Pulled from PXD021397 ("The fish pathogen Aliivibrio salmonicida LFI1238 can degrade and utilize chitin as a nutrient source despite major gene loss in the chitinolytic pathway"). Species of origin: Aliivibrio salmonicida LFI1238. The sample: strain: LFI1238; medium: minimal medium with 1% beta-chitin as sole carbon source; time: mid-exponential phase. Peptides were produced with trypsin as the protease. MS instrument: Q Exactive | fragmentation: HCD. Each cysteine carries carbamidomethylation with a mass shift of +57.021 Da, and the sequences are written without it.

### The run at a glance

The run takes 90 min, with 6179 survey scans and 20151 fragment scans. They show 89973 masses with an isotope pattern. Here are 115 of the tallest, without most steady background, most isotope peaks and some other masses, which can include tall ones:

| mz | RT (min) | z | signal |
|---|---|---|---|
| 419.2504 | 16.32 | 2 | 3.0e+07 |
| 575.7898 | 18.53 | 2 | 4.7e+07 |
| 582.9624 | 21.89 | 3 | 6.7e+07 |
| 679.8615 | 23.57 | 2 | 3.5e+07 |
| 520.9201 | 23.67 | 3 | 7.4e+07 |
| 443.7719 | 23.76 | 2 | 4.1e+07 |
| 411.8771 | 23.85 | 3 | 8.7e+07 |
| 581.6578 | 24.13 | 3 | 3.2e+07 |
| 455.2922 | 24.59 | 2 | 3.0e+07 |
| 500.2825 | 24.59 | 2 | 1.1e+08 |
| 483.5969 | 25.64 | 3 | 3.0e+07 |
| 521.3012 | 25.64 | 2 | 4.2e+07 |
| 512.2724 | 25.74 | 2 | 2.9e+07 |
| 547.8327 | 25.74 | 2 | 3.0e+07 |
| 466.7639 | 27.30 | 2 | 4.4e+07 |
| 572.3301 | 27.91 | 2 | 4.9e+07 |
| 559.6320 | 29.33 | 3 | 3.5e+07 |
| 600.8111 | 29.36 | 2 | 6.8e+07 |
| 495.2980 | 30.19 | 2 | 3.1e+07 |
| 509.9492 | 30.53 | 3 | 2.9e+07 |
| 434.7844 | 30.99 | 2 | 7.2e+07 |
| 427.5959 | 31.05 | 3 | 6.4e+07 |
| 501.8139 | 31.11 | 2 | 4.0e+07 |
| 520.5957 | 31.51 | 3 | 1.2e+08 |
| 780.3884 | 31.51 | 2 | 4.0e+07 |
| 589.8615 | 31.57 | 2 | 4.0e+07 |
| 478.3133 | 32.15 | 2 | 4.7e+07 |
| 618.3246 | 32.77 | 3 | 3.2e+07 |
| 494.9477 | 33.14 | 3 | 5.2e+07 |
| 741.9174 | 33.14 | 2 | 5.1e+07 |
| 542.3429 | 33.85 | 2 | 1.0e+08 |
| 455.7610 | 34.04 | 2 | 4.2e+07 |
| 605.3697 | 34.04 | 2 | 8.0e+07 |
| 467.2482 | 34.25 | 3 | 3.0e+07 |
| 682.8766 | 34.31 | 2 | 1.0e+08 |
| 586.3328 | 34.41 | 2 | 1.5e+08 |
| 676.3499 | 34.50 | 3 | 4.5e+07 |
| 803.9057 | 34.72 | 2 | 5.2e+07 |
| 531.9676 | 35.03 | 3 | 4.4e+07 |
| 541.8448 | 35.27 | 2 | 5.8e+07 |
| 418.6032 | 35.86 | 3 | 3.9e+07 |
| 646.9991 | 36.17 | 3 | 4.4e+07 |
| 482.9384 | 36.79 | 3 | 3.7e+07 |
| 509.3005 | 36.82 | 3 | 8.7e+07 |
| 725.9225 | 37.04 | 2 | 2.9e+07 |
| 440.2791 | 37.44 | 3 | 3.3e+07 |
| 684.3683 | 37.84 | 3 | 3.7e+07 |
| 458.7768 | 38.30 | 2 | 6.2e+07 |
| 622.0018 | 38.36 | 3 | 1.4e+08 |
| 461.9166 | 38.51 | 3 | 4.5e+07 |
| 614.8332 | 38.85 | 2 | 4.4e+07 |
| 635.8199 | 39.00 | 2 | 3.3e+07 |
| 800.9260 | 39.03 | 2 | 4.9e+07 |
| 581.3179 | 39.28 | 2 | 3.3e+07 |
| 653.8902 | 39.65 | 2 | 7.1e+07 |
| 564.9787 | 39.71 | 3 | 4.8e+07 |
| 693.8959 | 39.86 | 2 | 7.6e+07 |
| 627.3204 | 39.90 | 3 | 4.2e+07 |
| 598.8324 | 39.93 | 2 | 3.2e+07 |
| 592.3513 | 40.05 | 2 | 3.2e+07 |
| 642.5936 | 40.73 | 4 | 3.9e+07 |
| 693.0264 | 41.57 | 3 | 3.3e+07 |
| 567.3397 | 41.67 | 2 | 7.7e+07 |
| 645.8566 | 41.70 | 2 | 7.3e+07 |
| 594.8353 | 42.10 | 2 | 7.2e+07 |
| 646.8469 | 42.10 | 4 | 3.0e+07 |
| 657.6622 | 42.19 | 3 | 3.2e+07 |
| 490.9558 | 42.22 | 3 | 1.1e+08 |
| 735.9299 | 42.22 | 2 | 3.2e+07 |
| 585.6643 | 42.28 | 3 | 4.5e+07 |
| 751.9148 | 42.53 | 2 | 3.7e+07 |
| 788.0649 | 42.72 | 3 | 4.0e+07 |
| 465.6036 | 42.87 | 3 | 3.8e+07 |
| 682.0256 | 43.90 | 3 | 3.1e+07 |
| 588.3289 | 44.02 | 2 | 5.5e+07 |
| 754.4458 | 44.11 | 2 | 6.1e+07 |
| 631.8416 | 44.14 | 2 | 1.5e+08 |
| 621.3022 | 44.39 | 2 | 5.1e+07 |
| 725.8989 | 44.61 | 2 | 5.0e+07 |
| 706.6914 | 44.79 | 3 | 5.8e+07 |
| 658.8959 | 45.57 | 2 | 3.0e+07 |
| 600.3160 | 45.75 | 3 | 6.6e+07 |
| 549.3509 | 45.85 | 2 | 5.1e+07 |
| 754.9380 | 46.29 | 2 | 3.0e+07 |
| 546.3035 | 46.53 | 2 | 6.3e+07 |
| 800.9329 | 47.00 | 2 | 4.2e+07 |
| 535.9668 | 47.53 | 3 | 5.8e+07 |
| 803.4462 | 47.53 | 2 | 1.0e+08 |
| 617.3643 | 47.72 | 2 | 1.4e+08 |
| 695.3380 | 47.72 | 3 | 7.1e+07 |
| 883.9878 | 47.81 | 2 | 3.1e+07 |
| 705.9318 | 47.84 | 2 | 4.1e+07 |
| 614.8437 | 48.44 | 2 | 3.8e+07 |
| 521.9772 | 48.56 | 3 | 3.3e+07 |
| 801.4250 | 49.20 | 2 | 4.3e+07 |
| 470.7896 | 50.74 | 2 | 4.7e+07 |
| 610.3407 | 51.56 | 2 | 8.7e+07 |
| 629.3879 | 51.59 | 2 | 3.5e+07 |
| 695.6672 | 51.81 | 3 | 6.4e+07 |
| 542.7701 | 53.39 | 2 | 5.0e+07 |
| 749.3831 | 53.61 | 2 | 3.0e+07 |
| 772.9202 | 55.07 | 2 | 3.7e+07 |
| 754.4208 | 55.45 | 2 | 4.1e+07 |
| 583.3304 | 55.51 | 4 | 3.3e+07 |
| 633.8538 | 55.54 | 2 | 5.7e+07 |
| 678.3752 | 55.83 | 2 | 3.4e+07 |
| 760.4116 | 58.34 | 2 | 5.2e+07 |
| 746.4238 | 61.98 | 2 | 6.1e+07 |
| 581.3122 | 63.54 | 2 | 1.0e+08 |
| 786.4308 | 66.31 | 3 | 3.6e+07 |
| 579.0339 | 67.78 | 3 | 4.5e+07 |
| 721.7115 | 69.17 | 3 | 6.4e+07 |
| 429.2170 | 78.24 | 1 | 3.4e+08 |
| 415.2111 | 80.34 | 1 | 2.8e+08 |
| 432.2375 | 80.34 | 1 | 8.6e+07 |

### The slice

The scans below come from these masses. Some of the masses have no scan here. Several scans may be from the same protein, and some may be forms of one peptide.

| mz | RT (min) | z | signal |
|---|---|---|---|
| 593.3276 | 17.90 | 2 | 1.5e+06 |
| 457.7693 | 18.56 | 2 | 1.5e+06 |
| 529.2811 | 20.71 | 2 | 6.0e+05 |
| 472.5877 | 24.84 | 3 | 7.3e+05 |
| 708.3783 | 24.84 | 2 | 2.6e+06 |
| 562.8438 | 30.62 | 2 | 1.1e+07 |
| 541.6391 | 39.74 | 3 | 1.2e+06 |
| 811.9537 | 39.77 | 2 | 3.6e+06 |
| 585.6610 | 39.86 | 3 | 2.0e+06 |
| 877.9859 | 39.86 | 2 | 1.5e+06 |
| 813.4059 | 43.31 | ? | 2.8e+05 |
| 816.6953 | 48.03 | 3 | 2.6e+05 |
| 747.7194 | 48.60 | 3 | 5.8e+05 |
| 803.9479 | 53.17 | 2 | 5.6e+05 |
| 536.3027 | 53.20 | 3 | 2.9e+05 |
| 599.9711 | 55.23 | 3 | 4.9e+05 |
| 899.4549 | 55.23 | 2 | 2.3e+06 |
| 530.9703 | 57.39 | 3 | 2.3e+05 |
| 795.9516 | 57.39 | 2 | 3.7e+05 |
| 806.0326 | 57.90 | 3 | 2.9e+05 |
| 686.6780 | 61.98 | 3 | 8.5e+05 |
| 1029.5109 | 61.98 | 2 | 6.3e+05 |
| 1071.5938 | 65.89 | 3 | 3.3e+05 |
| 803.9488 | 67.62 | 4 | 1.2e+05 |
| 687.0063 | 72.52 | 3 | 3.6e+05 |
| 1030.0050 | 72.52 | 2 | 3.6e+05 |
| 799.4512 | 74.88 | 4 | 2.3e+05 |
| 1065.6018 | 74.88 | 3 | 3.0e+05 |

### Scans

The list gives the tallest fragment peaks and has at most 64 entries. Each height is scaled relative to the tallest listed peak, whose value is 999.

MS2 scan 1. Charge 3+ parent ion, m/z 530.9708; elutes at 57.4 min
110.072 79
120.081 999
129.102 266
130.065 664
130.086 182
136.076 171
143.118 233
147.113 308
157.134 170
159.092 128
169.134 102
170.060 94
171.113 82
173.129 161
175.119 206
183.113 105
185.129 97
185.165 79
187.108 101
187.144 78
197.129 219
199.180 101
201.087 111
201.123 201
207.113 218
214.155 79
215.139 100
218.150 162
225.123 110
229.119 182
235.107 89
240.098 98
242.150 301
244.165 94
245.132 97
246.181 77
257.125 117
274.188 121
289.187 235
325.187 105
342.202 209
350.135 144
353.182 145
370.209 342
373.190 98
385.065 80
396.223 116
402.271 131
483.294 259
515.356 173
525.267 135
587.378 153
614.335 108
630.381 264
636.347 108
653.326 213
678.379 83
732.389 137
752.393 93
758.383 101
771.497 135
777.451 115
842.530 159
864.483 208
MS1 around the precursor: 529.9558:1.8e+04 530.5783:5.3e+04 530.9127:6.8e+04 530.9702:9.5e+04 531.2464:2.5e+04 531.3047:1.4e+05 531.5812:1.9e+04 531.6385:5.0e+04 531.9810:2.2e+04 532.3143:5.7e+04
Labelled peaks:
- y1 +K, 147.113
- y2 +A, 218.150
- y3 +A, 289.187
- y4 +L, 402.271
- y5 +L, 515.356
- y6 +D, 630.381
- y7 +F, 777.451
- y8 +S, 864.483
- b2 +IQ, 242.150
- b3 +Q, 370.209
- b4 +L, 483.294
- b5 +M, 614.335
- y1-H2O, 129.102
- y1-NH3, 130.086
- y2-NH3, 201.123
- b2-NH3, 225.123
- b3-NH3, 353.182
- a2, 214.155
- int(DLL), 342.202
- int(SFD), 350.135
- int(QLM), 373.190
- F immonium, 120.081
Peptide: IQQLMLSFDLLAAK (0.99)
From: Lipoprotein (VSAL_I2040, B6EHR3)

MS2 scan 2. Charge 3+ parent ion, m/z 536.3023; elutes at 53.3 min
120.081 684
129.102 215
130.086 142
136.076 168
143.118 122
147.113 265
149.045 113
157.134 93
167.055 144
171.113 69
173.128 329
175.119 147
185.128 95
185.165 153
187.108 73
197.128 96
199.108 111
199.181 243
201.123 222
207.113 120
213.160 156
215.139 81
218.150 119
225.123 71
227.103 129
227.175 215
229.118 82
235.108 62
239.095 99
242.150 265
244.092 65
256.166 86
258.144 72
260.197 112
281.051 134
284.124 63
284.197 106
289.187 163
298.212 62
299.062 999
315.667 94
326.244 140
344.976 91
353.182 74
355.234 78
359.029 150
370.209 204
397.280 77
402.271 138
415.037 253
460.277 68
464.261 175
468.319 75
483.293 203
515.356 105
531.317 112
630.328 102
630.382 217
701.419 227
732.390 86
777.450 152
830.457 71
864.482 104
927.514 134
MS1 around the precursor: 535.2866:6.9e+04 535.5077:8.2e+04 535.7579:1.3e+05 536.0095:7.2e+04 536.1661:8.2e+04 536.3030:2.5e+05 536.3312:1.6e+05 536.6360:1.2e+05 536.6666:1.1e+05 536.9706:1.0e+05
Compared with scan 1, the neutral mass is about 15.99 Da heavier. Shared peaks include scan 1's y1, y2, y3, y4, y5, y6, y7 and y8. Moved by the same mass: that scan's b5 to 630.328.
Labelled peaks:
- y1 +K, 147.113
- y2 +A, 218.150
- y3 +A, 289.187
- y4 +L, 402.271
- y5 +L, 515.356
- y6 +D, 630.382
- y7 +F, 777.450
- y8 +S, 864.482
- b2 +IQ, 242.150
- b3 +Q, 370.209
- b4 +L, 483.293
- b5 +M(ox), 630.328
- y1-H2O, 129.102
- y1-NH3, 130.086
- y2-NH3, 201.123
- b2-NH3, 225.123
- b3-NH3, 353.182
- int(LAA), 256.166
- int(LLA), 298.212
- F immonium, 120.081
Peptide: IQQLM(ox)LSFDLLAAK (0.99)
From: Lipoprotein (VSAL_I2040, B6EHR3)
Likely co-fragmented peptide: ILVLVAAPEGIAALEK (3+), giving b2 227.175, b3 326.244, y4 460.277, y5 531.317, y7 701.419, y8 830.457, y9 927.514

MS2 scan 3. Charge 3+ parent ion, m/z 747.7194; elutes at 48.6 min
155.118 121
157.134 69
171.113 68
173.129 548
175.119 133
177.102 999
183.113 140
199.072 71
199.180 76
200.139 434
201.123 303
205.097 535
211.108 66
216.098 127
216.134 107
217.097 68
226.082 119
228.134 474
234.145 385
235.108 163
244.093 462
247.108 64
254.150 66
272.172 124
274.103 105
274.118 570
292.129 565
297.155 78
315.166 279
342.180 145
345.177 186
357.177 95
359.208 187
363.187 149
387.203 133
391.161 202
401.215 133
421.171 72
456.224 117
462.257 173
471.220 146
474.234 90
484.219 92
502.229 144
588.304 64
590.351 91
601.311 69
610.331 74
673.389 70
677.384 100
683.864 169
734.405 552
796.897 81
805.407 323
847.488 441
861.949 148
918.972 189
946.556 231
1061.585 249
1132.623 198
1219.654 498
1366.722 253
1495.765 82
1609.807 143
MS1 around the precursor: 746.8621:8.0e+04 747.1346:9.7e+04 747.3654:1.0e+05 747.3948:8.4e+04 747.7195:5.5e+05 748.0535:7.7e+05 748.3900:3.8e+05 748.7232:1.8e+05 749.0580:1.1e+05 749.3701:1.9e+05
Labelled peaks:
- y2 +SK, 234.145
- y3 +E, 363.187
- y4 +V, 462.257
- y5 +K, 590.351
- y6 +S, 677.384
- y7 +G, 734.405
- y8 +L, 847.488
- y9 +V, 946.556
- y10 +D, 1061.585
- y11 +A, 1132.623
- y12 +S, 1219.654
- y12++, 610.331
- y13 +F, 1366.722
- y13++, 683.864
- y14 +E, 1495.765
- y15 +N, 1609.807
- y15++, 805.407
- y16++ +I, 861.949
- y17++ +N, 918.972
- b2 +GF, 205.097
- b3 +S, 292.129
- y2-H2O, 216.134
- y3-H2O, 345.177
- y15-NH3++, 796.897
- b3-H2O, 274.118
- b4-H2O, 387.203
- b5-NH3, 502.229
- a2, 177.102
- int(LG), 171.113
- int(SI-CO), 173.129
- int(SI-H2O), 183.113
- int(IN-CO), 200.139
- int(SI), 201.123
- int(NE-CO), 216.098
- int(FS-H2O), 217.097
- int(NE-H2O), 226.082
- int(IN), 228.134
- int(FS), 235.108
- int(NE), 244.093
- int(SAD), 274.103
- int(SIN-H2O), 297.155
- int(SIN), 315.166
- int(NIN), 342.180
- int(INE), 357.177
- int(NEF), 391.161
- int(FSAD), 421.171
- int(NINE), 471.220
Peptide: GFSININEFSADVLGSKVESK (0.99)
From: Lipoprotein (VSAL_I2040, B6EHR3)

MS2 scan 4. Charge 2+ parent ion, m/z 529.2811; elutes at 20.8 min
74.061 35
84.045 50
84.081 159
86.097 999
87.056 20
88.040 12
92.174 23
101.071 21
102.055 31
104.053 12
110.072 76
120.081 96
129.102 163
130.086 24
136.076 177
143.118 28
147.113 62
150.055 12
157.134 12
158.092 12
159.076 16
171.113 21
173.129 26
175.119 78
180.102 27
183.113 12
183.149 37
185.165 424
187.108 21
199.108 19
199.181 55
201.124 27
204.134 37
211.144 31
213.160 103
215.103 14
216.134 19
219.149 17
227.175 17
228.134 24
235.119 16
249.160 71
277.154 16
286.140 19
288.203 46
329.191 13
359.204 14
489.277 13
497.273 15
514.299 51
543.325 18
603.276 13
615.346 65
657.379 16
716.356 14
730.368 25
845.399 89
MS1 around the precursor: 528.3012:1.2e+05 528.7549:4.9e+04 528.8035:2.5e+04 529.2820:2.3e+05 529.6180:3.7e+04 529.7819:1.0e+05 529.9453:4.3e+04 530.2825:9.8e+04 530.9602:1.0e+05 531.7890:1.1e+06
Labelled peaks:
- y1 +R, 175.119
- y2 +L, 288.203
- y4 +PE, 514.299
- y5 +T, 615.346
- y6 +D, 730.368
- y7 +D, 845.399
- b2 +LV, 213.160
- y1-NH3, 158.092
- y4-NH3, 497.273
- a2, 185.165
- int(TP-CO), 171.113
- int(VD-CO), 187.108
- int(TP), 199.108
- int(VD), 215.103
- T immonium, 74.061
- E-H2O immonium, 84.045
- L/I immonium, 86.097
- D immonium, 88.040
- E immonium, 102.055
Peptide: LVDDTPELR (0.99)
From: Lipoprotein (VSAL_I2040, B6EHR3)

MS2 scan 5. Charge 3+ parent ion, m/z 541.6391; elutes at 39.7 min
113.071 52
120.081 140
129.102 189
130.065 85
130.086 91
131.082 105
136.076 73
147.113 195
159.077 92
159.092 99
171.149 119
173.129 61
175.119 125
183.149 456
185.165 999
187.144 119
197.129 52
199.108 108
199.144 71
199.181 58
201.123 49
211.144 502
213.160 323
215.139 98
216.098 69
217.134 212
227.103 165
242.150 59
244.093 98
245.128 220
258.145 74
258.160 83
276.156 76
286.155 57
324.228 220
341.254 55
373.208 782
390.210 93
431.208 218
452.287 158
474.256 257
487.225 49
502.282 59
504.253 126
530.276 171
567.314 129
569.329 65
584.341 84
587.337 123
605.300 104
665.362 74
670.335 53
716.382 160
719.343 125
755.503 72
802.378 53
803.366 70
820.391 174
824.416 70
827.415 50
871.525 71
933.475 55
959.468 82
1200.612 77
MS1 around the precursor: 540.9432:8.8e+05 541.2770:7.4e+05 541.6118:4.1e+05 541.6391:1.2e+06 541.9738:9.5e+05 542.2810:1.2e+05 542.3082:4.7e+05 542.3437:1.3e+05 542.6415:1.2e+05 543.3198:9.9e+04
Labelled peaks:
- y1 +K, 147.113
- y2 +E, 276.156
- y3 +P, 373.208
- y4 +T, 474.256
- y5 +L, 587.337
- y6 +E, 716.382
- y8 +DQ, 959.468
- y10 +LQ, 1200.612
- b2 +LV, 213.160
- y1-H2O, 129.102
- y1-NH3, 130.086
- y2-H2O, 258.145
- y5-H2O, 569.329
- y7-NH3, 827.415
- a2, 185.165
- int(PLL), 324.228
- int(PLLQ), 452.287
- int(PLLQD), 567.314
Peptide: LVPLLQDQELTPEK (0.99)
From: Lipoprotein (VSAL_I2040, B6EHR3)
Likely co-fragmented peptide: GTPFWVITNTNTNR (3+), giving b2 159.077, y1 175.119, y3 390.210, y4 504.253, y5 605.300, y6 719.343, y7 820.391, y8 933.475

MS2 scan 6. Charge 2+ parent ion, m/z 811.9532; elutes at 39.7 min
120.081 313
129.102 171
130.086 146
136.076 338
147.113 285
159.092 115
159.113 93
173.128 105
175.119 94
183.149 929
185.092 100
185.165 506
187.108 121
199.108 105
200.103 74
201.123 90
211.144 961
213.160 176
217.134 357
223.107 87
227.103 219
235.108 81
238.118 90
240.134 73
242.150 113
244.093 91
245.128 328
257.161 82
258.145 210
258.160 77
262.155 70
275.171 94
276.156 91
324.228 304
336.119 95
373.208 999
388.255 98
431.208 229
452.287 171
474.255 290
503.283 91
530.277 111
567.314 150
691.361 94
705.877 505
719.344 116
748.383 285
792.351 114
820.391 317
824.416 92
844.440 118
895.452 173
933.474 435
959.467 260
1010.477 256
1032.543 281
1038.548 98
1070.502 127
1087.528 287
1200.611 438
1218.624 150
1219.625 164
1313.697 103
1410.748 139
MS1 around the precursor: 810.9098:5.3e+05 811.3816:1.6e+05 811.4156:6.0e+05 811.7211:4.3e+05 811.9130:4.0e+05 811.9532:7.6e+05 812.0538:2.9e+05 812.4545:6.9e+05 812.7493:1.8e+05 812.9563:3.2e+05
The same neutral mass as scan 5, in a different charge state and at about the same time. Recurring here: that scan's b2, y1, y2, y3, y4, y8 and y10.
Labelled peaks:
- y1 +K, 147.113
- y2 +E, 276.156
- y3 +P, 373.208
- y4 +T, 474.255
- y7 +QEL, 844.440
- y8 +D, 959.467
- y9 +Q, 1087.528
- y10 +L, 1200.611
- y11 +L, 1313.697
- y12 +P, 1410.748
- y12++, 705.877
- b2 +LV, 213.160
- y1-H2O, 129.102
- y1-NH3, 130.086
- y2-H2O, 258.145
- y9-NH3, 1070.502
- a2, 185.165
- int(PLL), 324.228
- int(PLLQ), 452.287
- int(PLLQD), 567.314
Peptide: LVPLLQDQELTPEK (0.99)
From: Lipoprotein (VSAL_I2040, B6EHR3)
Likely co-fragmented peptide: VSYGDAQAVETTTVDFGSTDLQK (3+), giving b2 187.108, y2 275.171, y3 388.255, y4 503.283, y6 691.361, y7 748.383, b8 792.351, y8 895.452, y9 1010.477

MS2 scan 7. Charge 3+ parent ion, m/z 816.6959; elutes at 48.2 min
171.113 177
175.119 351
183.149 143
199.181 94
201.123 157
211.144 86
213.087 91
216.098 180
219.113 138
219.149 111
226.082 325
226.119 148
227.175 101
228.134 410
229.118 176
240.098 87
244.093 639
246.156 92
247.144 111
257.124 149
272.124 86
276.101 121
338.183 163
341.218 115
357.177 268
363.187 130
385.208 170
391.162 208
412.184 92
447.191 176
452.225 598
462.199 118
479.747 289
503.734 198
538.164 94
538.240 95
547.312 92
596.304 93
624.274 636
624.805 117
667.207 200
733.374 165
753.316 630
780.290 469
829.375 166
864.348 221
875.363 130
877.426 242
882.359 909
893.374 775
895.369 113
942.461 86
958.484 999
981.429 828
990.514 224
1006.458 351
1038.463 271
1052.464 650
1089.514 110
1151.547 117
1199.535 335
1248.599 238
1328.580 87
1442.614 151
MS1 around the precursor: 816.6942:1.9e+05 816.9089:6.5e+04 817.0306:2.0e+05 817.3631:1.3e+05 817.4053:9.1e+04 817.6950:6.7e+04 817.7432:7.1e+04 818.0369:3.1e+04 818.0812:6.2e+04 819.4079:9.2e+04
Labelled peaks:
- y1 +R, 175.119
- y2 +Y, 338.183
- y3 +N, 452.225
- y5 +GD, 624.274
- y6 +E, 753.316
- y7 +E, 882.359
- y8 +V, 981.429
- y9 +A, 1052.464
- y10 +F, 1199.535
- y11 +E, 1328.580
- y12 +N, 1442.614
- b2 +M(ox)Q, 276.101
- b4 +M(ox)D, 538.164
- b5 +E, 667.207
- b6 +L, 780.290
- b7 +L, 893.374
- b8 +I, 1006.458
- y7-H2O, 864.348
- b7-CH4SO, 829.375
- b7-H2O, 875.363
- b8-CH4SO, 942.461
- int(AV), 171.113
- int(LL-CO), 199.181
- int(VE-CO), 201.123
- int(NE-CO), 216.098
- int(FA), 219.113
- int(NE-H2O), 226.082
- int(LL), 227.175
- int(IN), 228.134
- int(VE), 229.118
- int(NE), 244.093
- int(LIN), 341.218
- int(INE), 357.177
- int(NEF), 391.162
- int(NEFA), 462.199
Peptide: M(ox)QM(ox)DELLINEFAVEEGDNYR (0.99)
From: Lipoprotein (VSAL_I2040, B6EHR3)

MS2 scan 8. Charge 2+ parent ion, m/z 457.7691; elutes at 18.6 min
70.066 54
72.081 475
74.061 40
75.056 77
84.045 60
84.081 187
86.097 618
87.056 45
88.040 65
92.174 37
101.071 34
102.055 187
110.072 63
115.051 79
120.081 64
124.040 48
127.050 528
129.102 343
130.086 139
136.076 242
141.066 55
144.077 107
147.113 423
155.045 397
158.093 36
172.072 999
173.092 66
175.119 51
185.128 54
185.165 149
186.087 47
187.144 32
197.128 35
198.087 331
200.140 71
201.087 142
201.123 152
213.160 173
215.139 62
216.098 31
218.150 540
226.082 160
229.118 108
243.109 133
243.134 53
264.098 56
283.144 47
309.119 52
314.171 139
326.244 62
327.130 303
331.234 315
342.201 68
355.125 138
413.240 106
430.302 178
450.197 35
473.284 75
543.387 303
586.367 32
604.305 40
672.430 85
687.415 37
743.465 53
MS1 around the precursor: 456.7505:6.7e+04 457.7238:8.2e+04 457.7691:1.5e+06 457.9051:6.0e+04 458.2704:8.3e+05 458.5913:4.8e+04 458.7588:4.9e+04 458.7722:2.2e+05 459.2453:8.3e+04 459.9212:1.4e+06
Labelled peaks:
- y1 +K, 147.113
- y2 +A, 218.150
- y3 +I, 331.234
- y4 +V, 430.302
- y5 +L, 543.387
- y6 +E, 672.430
- y7 +A, 743.465
- b2 +GN, 172.072
- b3 +A, 243.109
- y1-H2O, 129.102
- y1-NH3, 130.086
- y2-H2O, 200.140
- y2-NH3, 201.123
- b2-NH3, 155.045
- b3-NH3, 226.082
- b4-NH3, 355.125
- a2, 144.077
- int(NA-CO), 158.093
- int(AE-CO), 173.092
- int(IA), 185.128
- int(LV-CO), 185.165
- int(NA), 186.087
- int(AE), 201.087
- int(LV), 213.160
- int(EL-CO), 215.139
- int(EL), 243.134
- int(AEL), 314.171
- int(LVI), 326.244
- int(ELV), 342.201
- int(AELV), 413.240
- V immonium, 72.081
- E-H2O immonium, 84.045
- K-NH3 immonium, 84.081
- L/I immonium, 86.097
- N immonium, 87.056
- E immonium, 102.055
Peptide: GNAELVIAK (0.99)
From: Lipoprotein (VSAL_I2040, B6EHR3)

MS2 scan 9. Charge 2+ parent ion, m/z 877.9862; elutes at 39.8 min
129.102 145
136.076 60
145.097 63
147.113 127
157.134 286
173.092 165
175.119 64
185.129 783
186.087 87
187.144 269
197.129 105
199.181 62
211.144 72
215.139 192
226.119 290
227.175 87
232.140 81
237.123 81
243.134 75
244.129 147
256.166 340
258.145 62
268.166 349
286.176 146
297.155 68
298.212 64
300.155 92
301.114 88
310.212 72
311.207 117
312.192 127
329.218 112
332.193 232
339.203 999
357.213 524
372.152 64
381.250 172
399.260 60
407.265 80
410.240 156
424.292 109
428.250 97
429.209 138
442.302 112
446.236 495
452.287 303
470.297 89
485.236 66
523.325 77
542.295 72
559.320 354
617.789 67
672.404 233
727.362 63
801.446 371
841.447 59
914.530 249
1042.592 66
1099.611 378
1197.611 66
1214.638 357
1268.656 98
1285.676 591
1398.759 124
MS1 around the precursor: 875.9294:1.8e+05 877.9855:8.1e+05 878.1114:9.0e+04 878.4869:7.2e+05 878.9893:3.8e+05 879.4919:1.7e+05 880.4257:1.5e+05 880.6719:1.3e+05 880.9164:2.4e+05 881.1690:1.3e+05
Labelled peaks:
- y1 +K, 147.113
- y3 +GQ, 332.193
- y4 +N, 446.236
- y5 +L, 559.320
- y6 +L, 672.404
- y7 +E, 801.446
- y8 +I, 914.530
- y9 +Q, 1042.592
- y10 +G, 1099.611
- y11 +D, 1214.638
- y12 +A, 1285.676
- y13 +I, 1398.759
- b2 +LA, 185.129
- b3 +A, 256.166
- b4 +T, 357.213
- b5 +I, 470.297
- b9, 841.447
- y1-H2O, 129.102
- y2-NH3, 258.145
- y4-NH3, 429.209
- y5-NH3, 542.295
- y11-NH3, 1197.611
- y12-NH3, 1268.656
- b4-H2O, 339.203
- b5-H2O, 452.287
- b6-H2O, 523.325
- a2, 157.134
- a4, 329.218
- a5, 442.302
- int(AT-CO), 145.097
- int(AT), 173.092
- int(GQ), 186.087
- int(TI-CO), 187.144
- int(TI-H2O), 197.129
- int(LL-CO), 199.181
- int(TI), 215.139
- int(AAT-H2O), 226.119
- int(LL), 227.175
- int(IE), 243.134
- int(AAT), 244.129
- int(ATI-H2O), 268.166
- int(ATI), 286.176
- int(IAD), 300.155
- int(DGQ), 301.114
- int(ADGQ), 372.152
Peptide: LAATIADGQIELLNGQK (0.99)
From: Lipoprotein (VSAL_I2040, B6EHR3)

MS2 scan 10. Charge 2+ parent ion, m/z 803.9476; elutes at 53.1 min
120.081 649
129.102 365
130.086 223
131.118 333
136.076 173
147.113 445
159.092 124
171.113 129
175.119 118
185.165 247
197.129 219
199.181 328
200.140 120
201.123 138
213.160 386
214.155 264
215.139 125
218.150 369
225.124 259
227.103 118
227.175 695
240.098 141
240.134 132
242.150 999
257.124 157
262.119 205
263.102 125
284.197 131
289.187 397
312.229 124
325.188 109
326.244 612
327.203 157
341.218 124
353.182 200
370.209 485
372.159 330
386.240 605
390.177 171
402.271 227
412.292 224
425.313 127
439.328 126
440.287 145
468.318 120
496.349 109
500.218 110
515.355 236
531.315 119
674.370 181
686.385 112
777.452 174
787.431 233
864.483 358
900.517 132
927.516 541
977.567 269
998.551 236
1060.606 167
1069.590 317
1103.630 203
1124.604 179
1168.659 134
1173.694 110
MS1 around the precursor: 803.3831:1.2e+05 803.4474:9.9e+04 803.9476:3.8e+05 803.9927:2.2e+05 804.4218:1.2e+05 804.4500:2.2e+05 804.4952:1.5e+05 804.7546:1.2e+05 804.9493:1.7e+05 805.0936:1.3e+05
Same neutral mass as scan 2, in a different charge state and at about the same time. The peaks in common include that scan's b3, y1, y2, y3, y4, y5, y7 and y8.
Labelled peaks:
- y1 +K, 147.113
- y2 +A, 218.150
- y3 +A, 289.187
- y4 +L, 402.271
- y5 +L, 515.355
- y7 +FD, 777.452
- y8 +S, 864.483
- y9 +L, 977.567
- y10 +M(ox), 1124.604
- b2 +IQ, 242.150
- b3 +Q, 370.209
- y1-H2O, 129.102
- y1-NH3, 130.086
- y2-H2O, 200.140
- y2-NH3, 201.123
- y10-CH4SO, 1060.606
- y11-CH4SO, 1173.694
- y12-H2O++, 674.370
- b2-NH3, 225.124
- b3-NH3, 353.182
- a2, 214.155
- F immonium, 120.081
Peptide: IQQLM(ox)LSFDLLAAK (0.99)
From: Lipoprotein (VSAL_I2040, B6EHR3)
Likely co-fragmented peptide: VGLGIPGMEDAETGALLTSNVPAAK (3+), giving b4 327.203, y4 386.240, b5 440.287, y7 686.385, y8 787.431, y9 900.517

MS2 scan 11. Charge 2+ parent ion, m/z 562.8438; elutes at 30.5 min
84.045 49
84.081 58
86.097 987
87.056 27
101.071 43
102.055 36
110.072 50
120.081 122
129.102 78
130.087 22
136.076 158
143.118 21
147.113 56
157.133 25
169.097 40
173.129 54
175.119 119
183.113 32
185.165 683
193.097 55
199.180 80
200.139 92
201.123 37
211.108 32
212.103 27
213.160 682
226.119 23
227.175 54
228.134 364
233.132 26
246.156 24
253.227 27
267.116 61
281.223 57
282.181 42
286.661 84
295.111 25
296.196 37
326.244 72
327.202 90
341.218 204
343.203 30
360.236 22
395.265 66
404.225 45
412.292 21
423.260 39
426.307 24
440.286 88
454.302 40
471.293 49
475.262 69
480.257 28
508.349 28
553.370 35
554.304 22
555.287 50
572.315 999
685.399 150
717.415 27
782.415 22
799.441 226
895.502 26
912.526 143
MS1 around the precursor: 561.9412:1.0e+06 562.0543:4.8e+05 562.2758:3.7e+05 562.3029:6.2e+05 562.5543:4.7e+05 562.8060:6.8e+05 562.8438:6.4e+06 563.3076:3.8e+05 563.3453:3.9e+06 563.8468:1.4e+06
Labelled peaks:
- y1 +R, 175.119
- y2 +A, 246.156
- y4 +GT, 404.225
- y5 +A, 475.262
- y6 +P, 572.315
- y6++, 286.661
- y7 +L, 685.399
- y7++, 343.203
- y8 +N, 799.441
- y9 +L, 912.526
- b2 +VL, 213.160
- b3 +L, 326.244
- b4 +N, 440.286
- b5 +L, 553.370
- y6-H2O, 554.304
- y6-NH3, 555.287
- y8-NH3, 782.415
- y9-NH3, 895.502
- b4-NH3, 423.260
- a2, 185.165
- a4, 412.292
- int(PA), 169.097
- int(LL-CO), 199.180
- int(LN-CO), 200.139
- int(PAG), 226.119
- int(LL), 227.175
- int(LN), 228.134
- int(LPA), 282.181
- int(LLN), 341.218
- int(LLNL), 454.302
- L/I immonium, 86.097
- N immonium, 87.056
Peptide: VLLNLPAGTAR (0.99)
From: Lipoprotein (VSAL_I2040, B6EHR3)

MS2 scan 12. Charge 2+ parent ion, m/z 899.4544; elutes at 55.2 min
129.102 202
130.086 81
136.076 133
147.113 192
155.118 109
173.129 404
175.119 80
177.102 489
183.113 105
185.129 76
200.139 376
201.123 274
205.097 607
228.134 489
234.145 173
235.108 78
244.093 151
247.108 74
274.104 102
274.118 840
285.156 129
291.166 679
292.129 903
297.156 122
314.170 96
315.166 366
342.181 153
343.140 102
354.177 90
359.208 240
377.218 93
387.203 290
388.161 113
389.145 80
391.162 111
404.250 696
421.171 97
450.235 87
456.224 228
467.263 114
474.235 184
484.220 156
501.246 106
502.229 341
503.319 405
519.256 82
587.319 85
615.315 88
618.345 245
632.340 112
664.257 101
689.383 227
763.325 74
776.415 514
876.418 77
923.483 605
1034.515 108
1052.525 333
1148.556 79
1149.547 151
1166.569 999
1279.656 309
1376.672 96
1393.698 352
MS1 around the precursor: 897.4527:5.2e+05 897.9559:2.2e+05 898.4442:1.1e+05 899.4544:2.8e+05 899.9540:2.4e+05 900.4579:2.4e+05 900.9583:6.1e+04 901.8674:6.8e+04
Compared with scan 3, the neutral mass is about 443.24 Da lighter. The peaks in common include scan 3's b2, b3 and y2. Moved by the same mass: that scan's y5 to 147.113 (y1 here), y7 to 291.166 (y3 here), y8 to 404.250 (y4 here), y9 to 503.319 (y5 here), y10 to 618.345 (y6 here).
Labelled peaks:
- y1 +K, 147.113
- y2 +S, 234.145
- y3 +G, 291.166
- y4 +L, 404.250
- y5 +V, 503.319
- y6 +D, 618.345
- y7 +A, 689.383
- y8 +S, 776.415
- y9 +F, 923.483
- y10 +E, 1052.525
- y11 +N, 1166.569
- y12 +I, 1279.656
- y13 +N, 1393.698
- b2 +GF, 205.097
- b3 +S, 292.129
- b5 +IN, 519.256
- b6 +I, 632.340
- y1-H2O, 129.102
- y1-NH3, 130.086
- y10-H2O, 1034.515
- y11-H2O, 1148.556
- y11-NH3, 1149.547
- b3-H2O, 274.118
- b4-H2O, 387.203
- b5-H2O, 501.246
- b5-NH3, 502.229
- b6-NH3, 615.315
- a2, 177.102
- int(SI-CO), 173.129
- int(SI-H2O), 183.113
- int(IN-CO), 200.139
- int(SI), 201.123
- int(IN), 228.134
- int(FS), 235.108
- int(NE), 244.093
- int(SAD), 274.104
- int(SIN-H2O), 297.156
- int(SIN), 315.166
- int(NEF), 391.162
- int(FSAD), 421.171
Peptide: GFSININEFSADVLGSK (0.99)
From: Lipoprotein (VSAL_I2040, B6EHR3)

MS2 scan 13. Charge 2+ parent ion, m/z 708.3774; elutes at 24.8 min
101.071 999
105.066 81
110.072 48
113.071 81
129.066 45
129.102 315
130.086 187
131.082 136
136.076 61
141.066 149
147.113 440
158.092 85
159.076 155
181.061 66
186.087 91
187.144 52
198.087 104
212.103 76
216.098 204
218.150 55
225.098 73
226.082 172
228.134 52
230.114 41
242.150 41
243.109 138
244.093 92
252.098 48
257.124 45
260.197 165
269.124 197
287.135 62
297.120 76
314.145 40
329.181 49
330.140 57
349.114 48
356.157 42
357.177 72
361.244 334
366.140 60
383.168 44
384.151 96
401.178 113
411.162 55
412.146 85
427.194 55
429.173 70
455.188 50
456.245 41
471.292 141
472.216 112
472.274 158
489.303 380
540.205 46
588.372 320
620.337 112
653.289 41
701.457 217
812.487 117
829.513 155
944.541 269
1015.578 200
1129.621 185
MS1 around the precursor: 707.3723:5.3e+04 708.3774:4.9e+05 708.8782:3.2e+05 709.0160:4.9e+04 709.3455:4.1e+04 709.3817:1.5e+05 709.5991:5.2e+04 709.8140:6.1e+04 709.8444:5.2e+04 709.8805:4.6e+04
Labelled peaks:
- y1 +K, 147.113
- y2 +L, 260.197
- y3 +T, 361.244
- y4 +Q, 489.303
- y5 +V, 588.372
- y6 +L, 701.457
- y7 +Q, 829.513
- y8 +D, 944.541
- y9 +A, 1015.578
- y10 +N, 1129.621
- b2 +AS, 159.076
- b3 +Q, 287.135
- b4 +N, 401.178
- b5 +A, 472.216
- y1-H2O, 129.102
- y1-NH3, 130.086
- y4-H2O, 471.292
- y4-NH3, 472.274
- y7-NH3, 812.487
- y11-H2O++, 620.337
- b2-H2O, 141.066
- b3-H2O, 269.124
- b4-H2O, 383.168
- b4-NH3, 384.151
- b5-NH3, 455.188
- a2, 131.082
- int(NA-CO), 158.092
- int(NA), 186.087
- int(SQ-H2O), 198.087
- int(QT-H2O), 212.103
- int(SQ), 216.098
- int(VQ), 228.134
- int(QT), 230.114
- int(QL), 242.150
- int(QN), 243.109
- int(DQ), 244.093
- int(QNA), 314.145
- int(VQT), 329.181
- int(SQN), 330.140
- int(DQL), 357.177
- int(QNAD), 429.173
- int(DQLV), 456.245
- Q immonium, 101.071
Peptide: ASQNADQLVQTLK (0.99)
From: Lipoprotein (VSAL_I2040, B6EHR3)

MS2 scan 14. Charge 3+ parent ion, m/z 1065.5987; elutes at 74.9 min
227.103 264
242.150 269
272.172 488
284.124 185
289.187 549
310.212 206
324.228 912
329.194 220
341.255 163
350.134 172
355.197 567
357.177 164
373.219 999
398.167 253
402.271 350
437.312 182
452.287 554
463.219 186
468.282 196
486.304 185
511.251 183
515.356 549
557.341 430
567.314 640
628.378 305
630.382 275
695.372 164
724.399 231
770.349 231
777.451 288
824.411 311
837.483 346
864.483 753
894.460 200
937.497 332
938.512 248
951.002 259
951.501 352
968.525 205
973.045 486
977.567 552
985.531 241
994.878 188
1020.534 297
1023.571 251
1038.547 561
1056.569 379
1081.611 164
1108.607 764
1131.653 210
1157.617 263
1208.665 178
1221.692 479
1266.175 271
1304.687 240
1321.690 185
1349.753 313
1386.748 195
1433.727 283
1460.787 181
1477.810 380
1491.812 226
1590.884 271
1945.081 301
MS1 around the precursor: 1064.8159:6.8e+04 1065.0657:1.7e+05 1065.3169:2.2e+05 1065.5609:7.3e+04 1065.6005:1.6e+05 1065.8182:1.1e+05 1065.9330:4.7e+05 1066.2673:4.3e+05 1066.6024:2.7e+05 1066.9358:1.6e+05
Relative to scan 1, the neutral mass is about 1603.88 Da heavier. The peaks in common include scan 1's y3, y4, y5, y6, y7 and y8.
Labelled peaks:
- y3 +AAK, 289.187
- y4 +L, 402.271
- y5 +L, 515.356
- y6 +D, 630.382
- y7 +F, 777.451
- y8 +S, 864.483
- y9 +L, 977.567
- y10 +M, 1108.607
- y11 +L, 1221.692
- y12 +Q, 1349.753
- y13 +Q, 1477.810
- y14 +I, 1590.884
- y17 +PEK, 1945.081
- y17++, 973.045
- y18++ +T, 1023.571
- y21++ +QEL, 1208.665
- y22++ +D, 1266.175
- y24++ +LQ, 1386.748
- y26++ +PL, 1491.812
- y26+++, 994.878
- b3 +LVP, 310.212
- y13-NH3, 1460.787
- y23-NH3++, 1321.690
- int(PLL), 324.228
- int(SFD), 350.134
- int(PEK), 355.197
- int(LQD), 357.177
- int(PLLQ), 452.287
- int(LSFD), 463.219
- int(PEKI), 468.282
- int(PLLQD), 567.314
- int(PLLQDQ), 695.372
- int(PEKIQQ), 724.399
Peptide: LVPLLQDQELTPEKIQQLMLSFDLLAAK (0.99)
From: Lipoprotein (VSAL_I2040, B6EHR3)

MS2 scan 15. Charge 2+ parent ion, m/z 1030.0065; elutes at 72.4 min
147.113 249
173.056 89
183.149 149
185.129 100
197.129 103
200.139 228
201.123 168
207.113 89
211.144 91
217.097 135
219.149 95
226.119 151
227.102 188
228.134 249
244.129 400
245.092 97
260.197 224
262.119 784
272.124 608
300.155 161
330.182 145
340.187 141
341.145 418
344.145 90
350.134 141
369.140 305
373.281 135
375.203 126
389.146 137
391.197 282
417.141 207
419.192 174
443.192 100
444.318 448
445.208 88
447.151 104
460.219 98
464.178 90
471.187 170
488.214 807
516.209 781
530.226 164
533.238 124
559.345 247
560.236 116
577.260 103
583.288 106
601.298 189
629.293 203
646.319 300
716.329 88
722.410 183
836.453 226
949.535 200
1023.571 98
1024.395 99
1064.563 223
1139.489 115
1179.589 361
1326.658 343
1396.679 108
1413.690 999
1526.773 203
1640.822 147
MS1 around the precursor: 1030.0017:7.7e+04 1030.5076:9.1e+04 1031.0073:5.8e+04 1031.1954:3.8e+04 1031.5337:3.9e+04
Labelled peaks:
- y1 +K, 147.113
- y2 +I, 260.197
- y3 +L, 373.281
- y4 +A, 444.318
- y5 +D, 559.345
- y6 +Y, 722.410
- y7 +N, 836.453
- y8 +L, 949.535
- y9 +D, 1064.563
- y10 +D, 1179.589
- y11 +F, 1326.658
- y12 +S, 1413.690
- y13 +I, 1526.773
- y14 +N, 1640.822
- b2 +N(deam)G, 173.056
- b3 +V, 272.124
- b4 +F, 419.192
- b5 +N, 533.238
- b6 +I, 646.319
- b5-NH3, 516.209
- b6-NH3, 629.293
- b7-NH3, 716.329
- a3, 244.129
- a4, 391.197
- int(AL), 185.129
- int(NI-CO), 200.139
- int(IS), 201.123
- int(NI), 228.134
- int(FN), 262.119
- int(DAL), 300.155
- int(DDL), 344.145
- int(SFD), 350.134
- int(FNI), 375.203
- int(NYDA), 464.178
Peptide: N(deam)GVFNISFDDLNYDALIK (0.90)
From: Lipoprotein (VSAL_I2040, B6EHR3)

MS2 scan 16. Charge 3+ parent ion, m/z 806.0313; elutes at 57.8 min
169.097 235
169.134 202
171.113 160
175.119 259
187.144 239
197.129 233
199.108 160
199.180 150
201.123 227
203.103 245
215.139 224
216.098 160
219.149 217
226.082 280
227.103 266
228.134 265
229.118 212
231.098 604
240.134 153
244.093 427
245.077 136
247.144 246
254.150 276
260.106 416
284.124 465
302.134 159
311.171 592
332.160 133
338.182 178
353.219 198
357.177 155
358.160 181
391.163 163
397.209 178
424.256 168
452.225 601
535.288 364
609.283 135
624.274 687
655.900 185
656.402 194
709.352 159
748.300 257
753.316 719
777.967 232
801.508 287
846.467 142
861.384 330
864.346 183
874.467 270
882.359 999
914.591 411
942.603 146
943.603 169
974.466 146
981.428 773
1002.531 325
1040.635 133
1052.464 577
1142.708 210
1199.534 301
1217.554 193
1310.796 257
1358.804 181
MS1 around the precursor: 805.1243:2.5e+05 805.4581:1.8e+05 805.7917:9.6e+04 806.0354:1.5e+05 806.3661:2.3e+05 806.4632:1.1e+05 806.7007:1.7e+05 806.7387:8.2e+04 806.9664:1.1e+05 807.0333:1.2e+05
Relative to scan 7, the neutral mass is about 31.99 Da lighter. Recurring here: scan 7's y2, y3, y5, y6, y7, y8, y9 and y10. Moved by the same mass: scan 7's b6 to 748.300, b7 to 861.384, b8 to 974.466.
Labelled peaks:
- y1 +R, 175.119
- y2 +Y, 338.182
- y3 +N, 452.225
- y5 +GD, 624.274
- y6 +E, 753.316
- y7 +E, 882.359
- y8 +V, 981.428
- y9 +A, 1052.464
- y10 +F, 1199.534
- b2 +MQ, 260.106
- b6, 748.300
- b7 +L, 861.384
- b8 +I, 974.466
- b10 +NE, 1217.554
- y7-H2O, 864.346
- int(INE), 357.177
- int(DEL), 358.160
- int(NEF), 391.163
Peptide: MQMDELLINEFAVEEGDNYR (0.99)
From: Lipoprotein (VSAL_I2040, B6EHR3)

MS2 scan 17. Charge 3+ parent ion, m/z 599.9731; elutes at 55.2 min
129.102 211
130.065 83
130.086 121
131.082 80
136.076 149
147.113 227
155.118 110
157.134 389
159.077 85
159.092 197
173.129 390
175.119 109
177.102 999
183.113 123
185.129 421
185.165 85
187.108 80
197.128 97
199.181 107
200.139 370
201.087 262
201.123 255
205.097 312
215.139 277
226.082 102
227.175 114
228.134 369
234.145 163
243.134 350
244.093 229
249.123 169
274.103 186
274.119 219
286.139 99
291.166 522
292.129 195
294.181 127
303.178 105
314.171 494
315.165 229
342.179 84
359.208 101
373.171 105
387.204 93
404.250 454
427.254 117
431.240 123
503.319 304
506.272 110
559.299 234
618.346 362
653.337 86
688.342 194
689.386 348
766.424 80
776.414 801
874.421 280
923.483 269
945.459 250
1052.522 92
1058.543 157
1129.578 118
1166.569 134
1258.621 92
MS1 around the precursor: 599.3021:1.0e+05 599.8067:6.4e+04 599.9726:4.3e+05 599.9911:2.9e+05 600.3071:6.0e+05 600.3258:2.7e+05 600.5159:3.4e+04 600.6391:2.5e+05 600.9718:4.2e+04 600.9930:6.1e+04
Same neutral mass as scan 12, at another charge and at about the same time. Shared peaks include scan 12's y4, y5, y6, y7, y8, y9, y10 and y11.
Labelled peaks:
- y1 +K, 147.113
- y2 +S, 234.145
- y3 +G, 291.166
- y4 +L, 404.250
- y5 +V, 503.319
- y6 +D, 618.346
- y7 +A, 689.386
- y8 +S, 776.414
- y9 +F, 923.483
- y10 +E, 1052.522
- y11 +N, 1166.569
- b2 +GF, 205.097
- b3 +S, 292.129
- y1-H2O, 129.102
- y1-NH3, 130.086
- y13-H2O++, 688.342
- b3-H2O, 274.119
- b4-H2O, 387.204
- a2, 177.102
- int(SA-CO), 131.082
- int(SA), 159.077
- int(SI-CO), 173.129
- int(SI-H2O), 183.113
- int(IN-CO), 200.139
- int(SI), 201.123
- int(NE-H2O), 226.082
- int(IN), 228.134
- int(NE), 244.093
- int(SAD), 274.103
- int(ADV), 286.139
- int(SIN), 315.165
- int(NIN), 342.179
- int(SADV), 373.171
Peptide: GFSININEFSADVLGSK (0.99)
From: Lipoprotein (VSAL_I2040, B6EHR3)
Likely co-fragmented peptide: IAEILEALAWEGAHFK (3+), giving b2 185.129, y2 294.181, b3 314.171, b4 427.254, y3 431.240, y5 559.299, y7 874.421, y8 945.459, y9 1058.543, y10 1129.578, y11 1258.621

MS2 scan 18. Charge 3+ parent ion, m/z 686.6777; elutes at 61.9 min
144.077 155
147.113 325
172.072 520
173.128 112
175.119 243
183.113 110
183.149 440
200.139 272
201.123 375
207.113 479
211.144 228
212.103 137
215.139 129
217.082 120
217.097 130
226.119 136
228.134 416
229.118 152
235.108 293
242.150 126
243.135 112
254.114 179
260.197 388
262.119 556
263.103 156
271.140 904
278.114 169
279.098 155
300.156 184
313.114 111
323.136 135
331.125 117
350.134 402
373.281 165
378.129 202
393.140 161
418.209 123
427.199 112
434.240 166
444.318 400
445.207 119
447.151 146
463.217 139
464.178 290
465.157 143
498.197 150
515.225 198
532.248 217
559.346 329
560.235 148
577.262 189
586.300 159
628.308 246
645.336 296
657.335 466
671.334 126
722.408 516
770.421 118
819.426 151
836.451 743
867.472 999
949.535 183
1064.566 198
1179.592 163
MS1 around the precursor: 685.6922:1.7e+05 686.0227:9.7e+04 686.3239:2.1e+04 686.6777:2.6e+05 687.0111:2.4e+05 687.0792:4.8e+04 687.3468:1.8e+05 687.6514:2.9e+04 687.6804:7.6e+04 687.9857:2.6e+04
Against scan 15, the neutral mass is about 0.99 Da lighter. The peaks in common include scan 15's y3, y4, y5, y6, y7, y8, y9 and y10. Shifted by that mass: that scan's b2 to 172.072, b3 to 271.140, b4 to 418.209, b5 to 532.248, b6 to 645.336.
Labelled peaks:
- y1 +K, 147.113
- y2 +I, 260.197
- y3 +L, 373.281
- y4 +A, 444.318
- y5 +D, 559.346
- y6 +Y, 722.408
- y7 +N, 836.451
- y8 +L, 949.535
- y9 +D, 1064.566
- y10 +D, 1179.592
- b2 +NG, 172.072
- b3 +V, 271.140
- b4 +F, 418.209
- b5 +N, 532.248
- b6 +I, 645.336
- y7-NH3, 819.426
- b3-NH3, 254.114
- b5-NH3, 515.225
- b6-NH3, 628.308
- a2, 144.077
- int(DAL), 300.156
- int(SFD), 350.134
- int(FDD), 378.129
- int(NYD), 393.140
- int(ISFD), 463.217
- int(NYDA), 464.178
Peptide: NGVFNISFDDLNYDALIK (0.99)
From: Lipoprotein (VSAL_I2040, B6EHR3)

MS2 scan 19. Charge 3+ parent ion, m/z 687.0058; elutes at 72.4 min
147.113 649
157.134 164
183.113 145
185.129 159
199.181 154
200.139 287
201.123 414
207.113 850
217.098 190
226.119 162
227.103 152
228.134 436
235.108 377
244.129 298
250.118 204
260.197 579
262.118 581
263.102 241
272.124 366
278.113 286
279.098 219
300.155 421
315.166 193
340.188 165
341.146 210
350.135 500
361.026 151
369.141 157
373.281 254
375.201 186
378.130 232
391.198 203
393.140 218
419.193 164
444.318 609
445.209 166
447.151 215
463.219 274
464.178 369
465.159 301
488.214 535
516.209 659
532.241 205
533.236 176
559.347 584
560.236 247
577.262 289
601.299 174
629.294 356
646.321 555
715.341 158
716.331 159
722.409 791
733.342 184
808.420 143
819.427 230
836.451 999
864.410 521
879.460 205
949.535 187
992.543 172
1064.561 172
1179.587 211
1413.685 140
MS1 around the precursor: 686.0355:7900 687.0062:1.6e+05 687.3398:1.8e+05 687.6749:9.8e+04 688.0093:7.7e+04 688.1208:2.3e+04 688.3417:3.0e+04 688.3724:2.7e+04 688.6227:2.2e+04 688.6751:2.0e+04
The same neutral mass as scan 15, in a different charge state and at about the same time. Recurring here: that scan's y4, y5, y6, y7, y8, y9, y10 and y12.
Labelled peaks:
- y1 +K, 147.113
- y2 +I, 260.197
- y3 +L, 373.281
- y4 +A, 444.318
- y5 +D, 559.347
- y6 +Y, 722.409
- y7 +N, 836.451
- y8 +L, 949.535
- y9 +D, 1064.561
- y10 +D, 1179.587
- y12 +SF, 1413.685
- b3 +N(deam)GV, 272.124
- b4 +F, 419.193
- b5 +N, 533.236
- b6 +I, 646.321
- y7-NH3, 819.427
- b5-NH3, 516.209
- b6-NH3, 629.294
- b7-H2O, 715.341
- b7-NH3, 716.331
- a3, 244.129
- a4, 391.198
- int(AL-CO), 157.134
- int(IS-H2O), 183.113
- int(AL), 185.129
- int(NI-CO), 200.139
- int(IS), 201.123
- int(SF-CO), 207.113
- int(SF-H2O), 217.098
- int(NI), 228.134
- int(SF), 235.108
- int(NY-CO), 250.118
- int(FN), 262.118
- int(FD), 263.102
- int(NY), 278.113
- int(YD), 279.098
- int(DAL), 300.155
- int(NIS), 315.166
- int(SFD), 350.135
- int(FNI), 375.201
- int(FDD), 378.130
- int(NYD), 393.140
- int(ISFD), 463.219
- int(NYDA), 464.178
- int(SFDD), 465.159
Peptide: N(deam)GVFNISFDDLNYDALIK (0.90)
From: Lipoprotein (VSAL_I2040, B6EHR3)

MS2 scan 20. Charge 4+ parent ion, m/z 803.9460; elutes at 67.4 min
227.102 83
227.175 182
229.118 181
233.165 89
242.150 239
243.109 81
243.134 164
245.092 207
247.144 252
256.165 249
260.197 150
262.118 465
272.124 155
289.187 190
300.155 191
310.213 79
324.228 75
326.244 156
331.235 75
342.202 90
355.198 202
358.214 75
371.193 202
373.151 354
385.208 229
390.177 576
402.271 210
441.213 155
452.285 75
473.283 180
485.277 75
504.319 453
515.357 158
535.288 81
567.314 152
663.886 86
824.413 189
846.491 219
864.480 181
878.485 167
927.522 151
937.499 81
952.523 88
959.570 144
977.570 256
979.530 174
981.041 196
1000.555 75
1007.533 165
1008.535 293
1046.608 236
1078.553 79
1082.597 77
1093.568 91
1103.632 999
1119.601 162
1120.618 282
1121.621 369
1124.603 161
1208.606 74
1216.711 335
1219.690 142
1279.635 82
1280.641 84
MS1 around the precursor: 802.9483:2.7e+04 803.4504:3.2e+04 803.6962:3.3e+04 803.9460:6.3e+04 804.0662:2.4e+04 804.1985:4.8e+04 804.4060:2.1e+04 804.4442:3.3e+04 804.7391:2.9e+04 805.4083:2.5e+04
Labelled peaks:
- y3 +AAK, 289.187
- y4 +L, 402.271
- y5 +L, 515.357
- y8 +SFD, 864.480
- y9 +L, 977.570
- y10 +M(ox), 1124.603
- y17++, 981.041
- y26+++, 1000.555
- b3 +LVP, 310.213
- y9-H2O, 959.570
- y11-H2O, 1219.690
- b17-NH3++, 979.530
Peptide: LVPLLQDQ(deam)ELTPEKIQQLM(ox)LSFDLLAAK at M+1 (0.35) or LVPLLQ(deam)DQELTPEKIQQLM(ox)LSFDLLAAK at M+1 (0.30) or LVPLLQDQELTPEKIQQLM(ox)LSFDLLAAK at M+2 (0.20) or another sequence or form (0.15)
From: Lipoprotein (VSAL_I2040, B6EHR3)

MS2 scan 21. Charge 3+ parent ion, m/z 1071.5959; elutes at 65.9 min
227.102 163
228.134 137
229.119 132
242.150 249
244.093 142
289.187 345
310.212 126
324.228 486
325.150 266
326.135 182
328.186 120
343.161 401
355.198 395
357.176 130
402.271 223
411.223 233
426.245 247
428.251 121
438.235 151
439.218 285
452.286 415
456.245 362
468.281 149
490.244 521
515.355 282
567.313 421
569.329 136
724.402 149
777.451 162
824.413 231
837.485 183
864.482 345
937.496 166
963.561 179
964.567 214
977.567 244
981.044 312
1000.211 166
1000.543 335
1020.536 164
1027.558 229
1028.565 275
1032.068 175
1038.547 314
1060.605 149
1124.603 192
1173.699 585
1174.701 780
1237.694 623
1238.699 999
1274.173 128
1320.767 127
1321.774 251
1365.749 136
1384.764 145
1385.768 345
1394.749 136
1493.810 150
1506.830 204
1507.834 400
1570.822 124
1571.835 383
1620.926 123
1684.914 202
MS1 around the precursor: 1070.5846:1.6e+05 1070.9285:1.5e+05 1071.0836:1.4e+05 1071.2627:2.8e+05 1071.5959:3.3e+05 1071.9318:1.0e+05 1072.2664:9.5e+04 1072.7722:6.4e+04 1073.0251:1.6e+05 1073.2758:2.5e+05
Labelled peaks:
- y3 +AAK, 289.187
- y4 +L, 402.271
- y5 +L, 515.355
- y7 +FD, 777.451
- y8 +S, 864.482
- y9 +L, 977.567
- y10 +M(ox), 1124.603
- y11 +L, 1237.694
- y12 +Q, 1365.749
- y13 +Q, 1493.810
- y17++, 981.044
- y22++, 1274.173
- y24++ +LQ, 1394.749
- y26+++ +PL, 1000.211
- b3 +LVP, 310.212
- y10-CH4SO, 1060.605
- int(PLL), 324.228
- int(PEK), 355.198
- int(LQD), 357.176
- int(PLLQ), 452.286
- int(TPEK), 456.245
- int(PEKI), 468.281
- int(PLLQD), 567.313
- int(PEKIQQ), 724.402
- y26+++ isotope, 1000.543
- y11 isotope, 1238.699
Peptide: LVPLLQDQELTPEKIQQLM(ox)LSFDLLAAK at M+2 (0.98)
From: Lipoprotein (VSAL_I2040, B6EHR3)

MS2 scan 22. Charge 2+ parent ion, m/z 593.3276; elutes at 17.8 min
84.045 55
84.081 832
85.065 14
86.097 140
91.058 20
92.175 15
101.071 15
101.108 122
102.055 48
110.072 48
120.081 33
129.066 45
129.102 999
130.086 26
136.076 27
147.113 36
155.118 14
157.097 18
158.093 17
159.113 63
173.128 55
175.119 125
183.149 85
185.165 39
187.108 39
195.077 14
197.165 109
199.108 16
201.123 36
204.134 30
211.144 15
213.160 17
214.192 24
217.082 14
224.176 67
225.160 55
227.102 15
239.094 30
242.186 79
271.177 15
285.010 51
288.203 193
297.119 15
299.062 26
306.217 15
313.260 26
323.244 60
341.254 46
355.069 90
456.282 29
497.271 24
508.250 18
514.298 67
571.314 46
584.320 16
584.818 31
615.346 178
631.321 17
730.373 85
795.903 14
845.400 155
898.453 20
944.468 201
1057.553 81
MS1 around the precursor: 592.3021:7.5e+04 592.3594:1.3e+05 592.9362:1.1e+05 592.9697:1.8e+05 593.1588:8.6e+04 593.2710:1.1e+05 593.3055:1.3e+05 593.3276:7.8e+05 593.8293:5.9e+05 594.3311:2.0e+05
Compared with scan 4, the neutral mass is about 128.09 Da heavier. Recurring here: that scan's y1, y2, y4, y5, y6 and y7. Shifted by that mass: scan 4's b2 to 341.254 (b3 here).
Labelled peaks:
- y1 +R, 175.119
- y2 +L, 288.203
- y4 +PE, 514.298
- y5 +T, 615.346
- y6 +D, 730.373
- y7 +D, 845.400
- y8 +V, 944.468
- y9 +L, 1057.553
- b2 +KL, 242.186
- b3 +V, 341.254
- b4 +D, 456.282
- b5 +D, 571.314
- b8 +TPE, 898.453
- y1-NH3, 158.093
- y2-NH3, 271.177
- y4-NH3, 497.271
- b2-H2O, 224.176
- b2-NH3, 225.160
- b3-H2O, 323.244
- a1, 101.108
- a2, 214.192
- a3, 313.260
- prec-H2O++, 584.320
- prec-NH3++, 584.818
- E-H2O immonium, 84.045
- K-NH3 immonium, 84.081
- L/I immonium, 86.097
- E immonium, 102.055
Peptide: KLVDDTPELR (0.99)
From: Lipoprotein (VSAL_I2040, B6EHR3)

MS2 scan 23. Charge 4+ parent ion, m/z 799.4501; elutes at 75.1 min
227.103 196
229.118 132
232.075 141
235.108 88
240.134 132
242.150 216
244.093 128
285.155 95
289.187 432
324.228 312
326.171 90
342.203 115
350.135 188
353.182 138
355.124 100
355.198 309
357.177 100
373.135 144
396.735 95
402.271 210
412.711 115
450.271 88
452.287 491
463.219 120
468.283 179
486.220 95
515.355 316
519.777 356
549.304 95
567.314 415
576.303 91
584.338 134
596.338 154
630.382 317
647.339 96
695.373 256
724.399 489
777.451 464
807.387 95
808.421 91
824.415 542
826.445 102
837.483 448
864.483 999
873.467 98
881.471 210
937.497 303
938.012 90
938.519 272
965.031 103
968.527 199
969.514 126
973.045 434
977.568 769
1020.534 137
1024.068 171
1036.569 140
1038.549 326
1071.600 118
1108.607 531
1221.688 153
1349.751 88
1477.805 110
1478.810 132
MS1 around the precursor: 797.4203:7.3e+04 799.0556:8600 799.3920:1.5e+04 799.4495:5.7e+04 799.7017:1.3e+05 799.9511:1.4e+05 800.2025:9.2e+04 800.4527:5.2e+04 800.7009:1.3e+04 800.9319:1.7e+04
Same neutral mass as scan 14, at another charge and at about the same time. Shared peaks include that scan's y7, y8, y9, y10, y11, y12, y13 and y17++.
Labelled peaks:
- y3 +AAK, 289.187
- y4 +L, 402.271
- y5 +L, 515.355
- y6 +D, 630.382
- y7 +F, 777.451
- y8 +S, 864.483
- y9 +L, 977.568
- y10 +M, 1108.607
- y11 +L, 1221.688
- y12 +Q, 1349.751
- y13 +Q, 1477.805
- y17++, 973.045
- b9, 1036.569
- y19-NH3++, 1071.600
- int(PLL), 324.228
- int(DLL), 342.203
- int(SFD), 350.135
- int(DQE-H2O), 355.124
- int(PEK), 355.198
- int(LQD), 357.177
- int(DQE), 373.135
- int(PLLQ), 452.287
- int(LSFD), 463.219
- int(PEKI), 468.283
- int(DQEL), 486.220
- int(PLLQD), 567.314
- int(PEKIQ), 596.338
- int(PLLQDQ), 695.373
- int(PEKIQQ), 724.399
- y13 isotope, 1478.810
Peptide: LVPLLQDQELTPEKIQQLMLSFDLLAAK (0.90)
From: Lipoprotein (VSAL_I2040, B6EHR3)

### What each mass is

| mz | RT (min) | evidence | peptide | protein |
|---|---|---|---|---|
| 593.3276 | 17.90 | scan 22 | KLVDDTPELR | Lipoprotein (B6EHR3) |
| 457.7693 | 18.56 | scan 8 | GNAELVIAK | Lipoprotein (B6EHR3) |
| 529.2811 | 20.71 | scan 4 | LVDDTPELR | Lipoprotein (B6EHR3) |
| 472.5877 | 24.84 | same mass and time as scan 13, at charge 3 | ASQNADQLVQTLK | Lipoprotein (B6EHR3) |
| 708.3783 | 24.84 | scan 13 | ASQNADQLVQTLK | Lipoprotein (B6EHR3) |
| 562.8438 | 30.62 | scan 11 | VLLNLPAGTAR | Lipoprotein (B6EHR3) |
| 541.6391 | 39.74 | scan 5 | LVPLLQDQELTPEK | Lipoprotein (B6EHR3) |
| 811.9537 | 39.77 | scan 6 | LVPLLQDQELTPEK | Lipoprotein (B6EHR3) |
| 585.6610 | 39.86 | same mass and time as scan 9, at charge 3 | LAATIADGQIELLNGQK | Lipoprotein (B6EHR3) |
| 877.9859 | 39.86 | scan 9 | LAATIADGQIELLNGQK | Lipoprotein (B6EHR3) |
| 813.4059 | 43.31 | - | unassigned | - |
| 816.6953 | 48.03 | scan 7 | M(ox)QM(ox)DELLINEFAVEEGDNYR | Lipoprotein (B6EHR3) |
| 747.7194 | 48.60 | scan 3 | GFSININEFSADVLGSKVESK | Lipoprotein (B6EHR3) |
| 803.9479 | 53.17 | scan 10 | IQQLM(ox)LSFDLLAAK | Lipoprotein (B6EHR3) |
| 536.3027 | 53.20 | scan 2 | IQQLM(ox)LSFDLLAAK | Lipoprotein (B6EHR3) |
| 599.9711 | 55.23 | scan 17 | GFSININEFSADVLGSK | Lipoprotein (B6EHR3) |
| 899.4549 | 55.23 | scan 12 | GFSININEFSADVLGSK | Lipoprotein (B6EHR3) |
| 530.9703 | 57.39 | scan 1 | IQQLMLSFDLLAAK | Lipoprotein (B6EHR3) |
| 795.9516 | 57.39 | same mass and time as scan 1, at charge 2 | IQQLMLSFDLLAAK | Lipoprotein (B6EHR3) |
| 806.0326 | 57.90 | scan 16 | MQMDELLINEFAVEEGDNYR | Lipoprotein (B6EHR3) |
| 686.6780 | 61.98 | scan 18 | NGVFNISFDDLNYDALIK | Lipoprotein (B6EHR3) |
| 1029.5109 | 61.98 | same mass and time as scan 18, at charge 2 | NGVFNISFDDLNYDALIK | Lipoprotein (B6EHR3) |
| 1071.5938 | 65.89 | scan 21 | LVPLLQDQELTPEKIQQLM(ox)LSFDLLAAK at M+2 | Lipoprotein (B6EHR3) |
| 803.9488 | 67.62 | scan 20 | LVPLLQDQ(deam)ELTPEKIQQLM(ox)LSFDLLAAK at M+1 (uncertain) | Lipoprotein (B6EHR3) |
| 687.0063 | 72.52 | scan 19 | N(deam)GVFNISFDDLNYDALIK | Lipoprotein (B6EHR3) |
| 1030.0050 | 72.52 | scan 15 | N(deam)GVFNISFDDLNYDALIK | Lipoprotein (B6EHR3) |
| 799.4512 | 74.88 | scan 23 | LVPLLQDQELTPEKIQQLMLSFDLLAAK | Lipoprotein (B6EHR3) |
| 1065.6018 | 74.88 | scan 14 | LVPLLQDQELTPEKIQQLMLSFDLLAAK | Lipoprotein (B6EHR3) |

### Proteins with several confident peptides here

- Scans 1, 2, 3, 4, 5, 6, 7, 8, 9, 10, 11, 12, 13, 14, 15, 16, 17, 18, 19, 20, 21, 22 and 23: 13 peptides of Lipoprotein (VSAL_I2040, B6EHR3). These scans cover residues 273-419 of its 433 residues.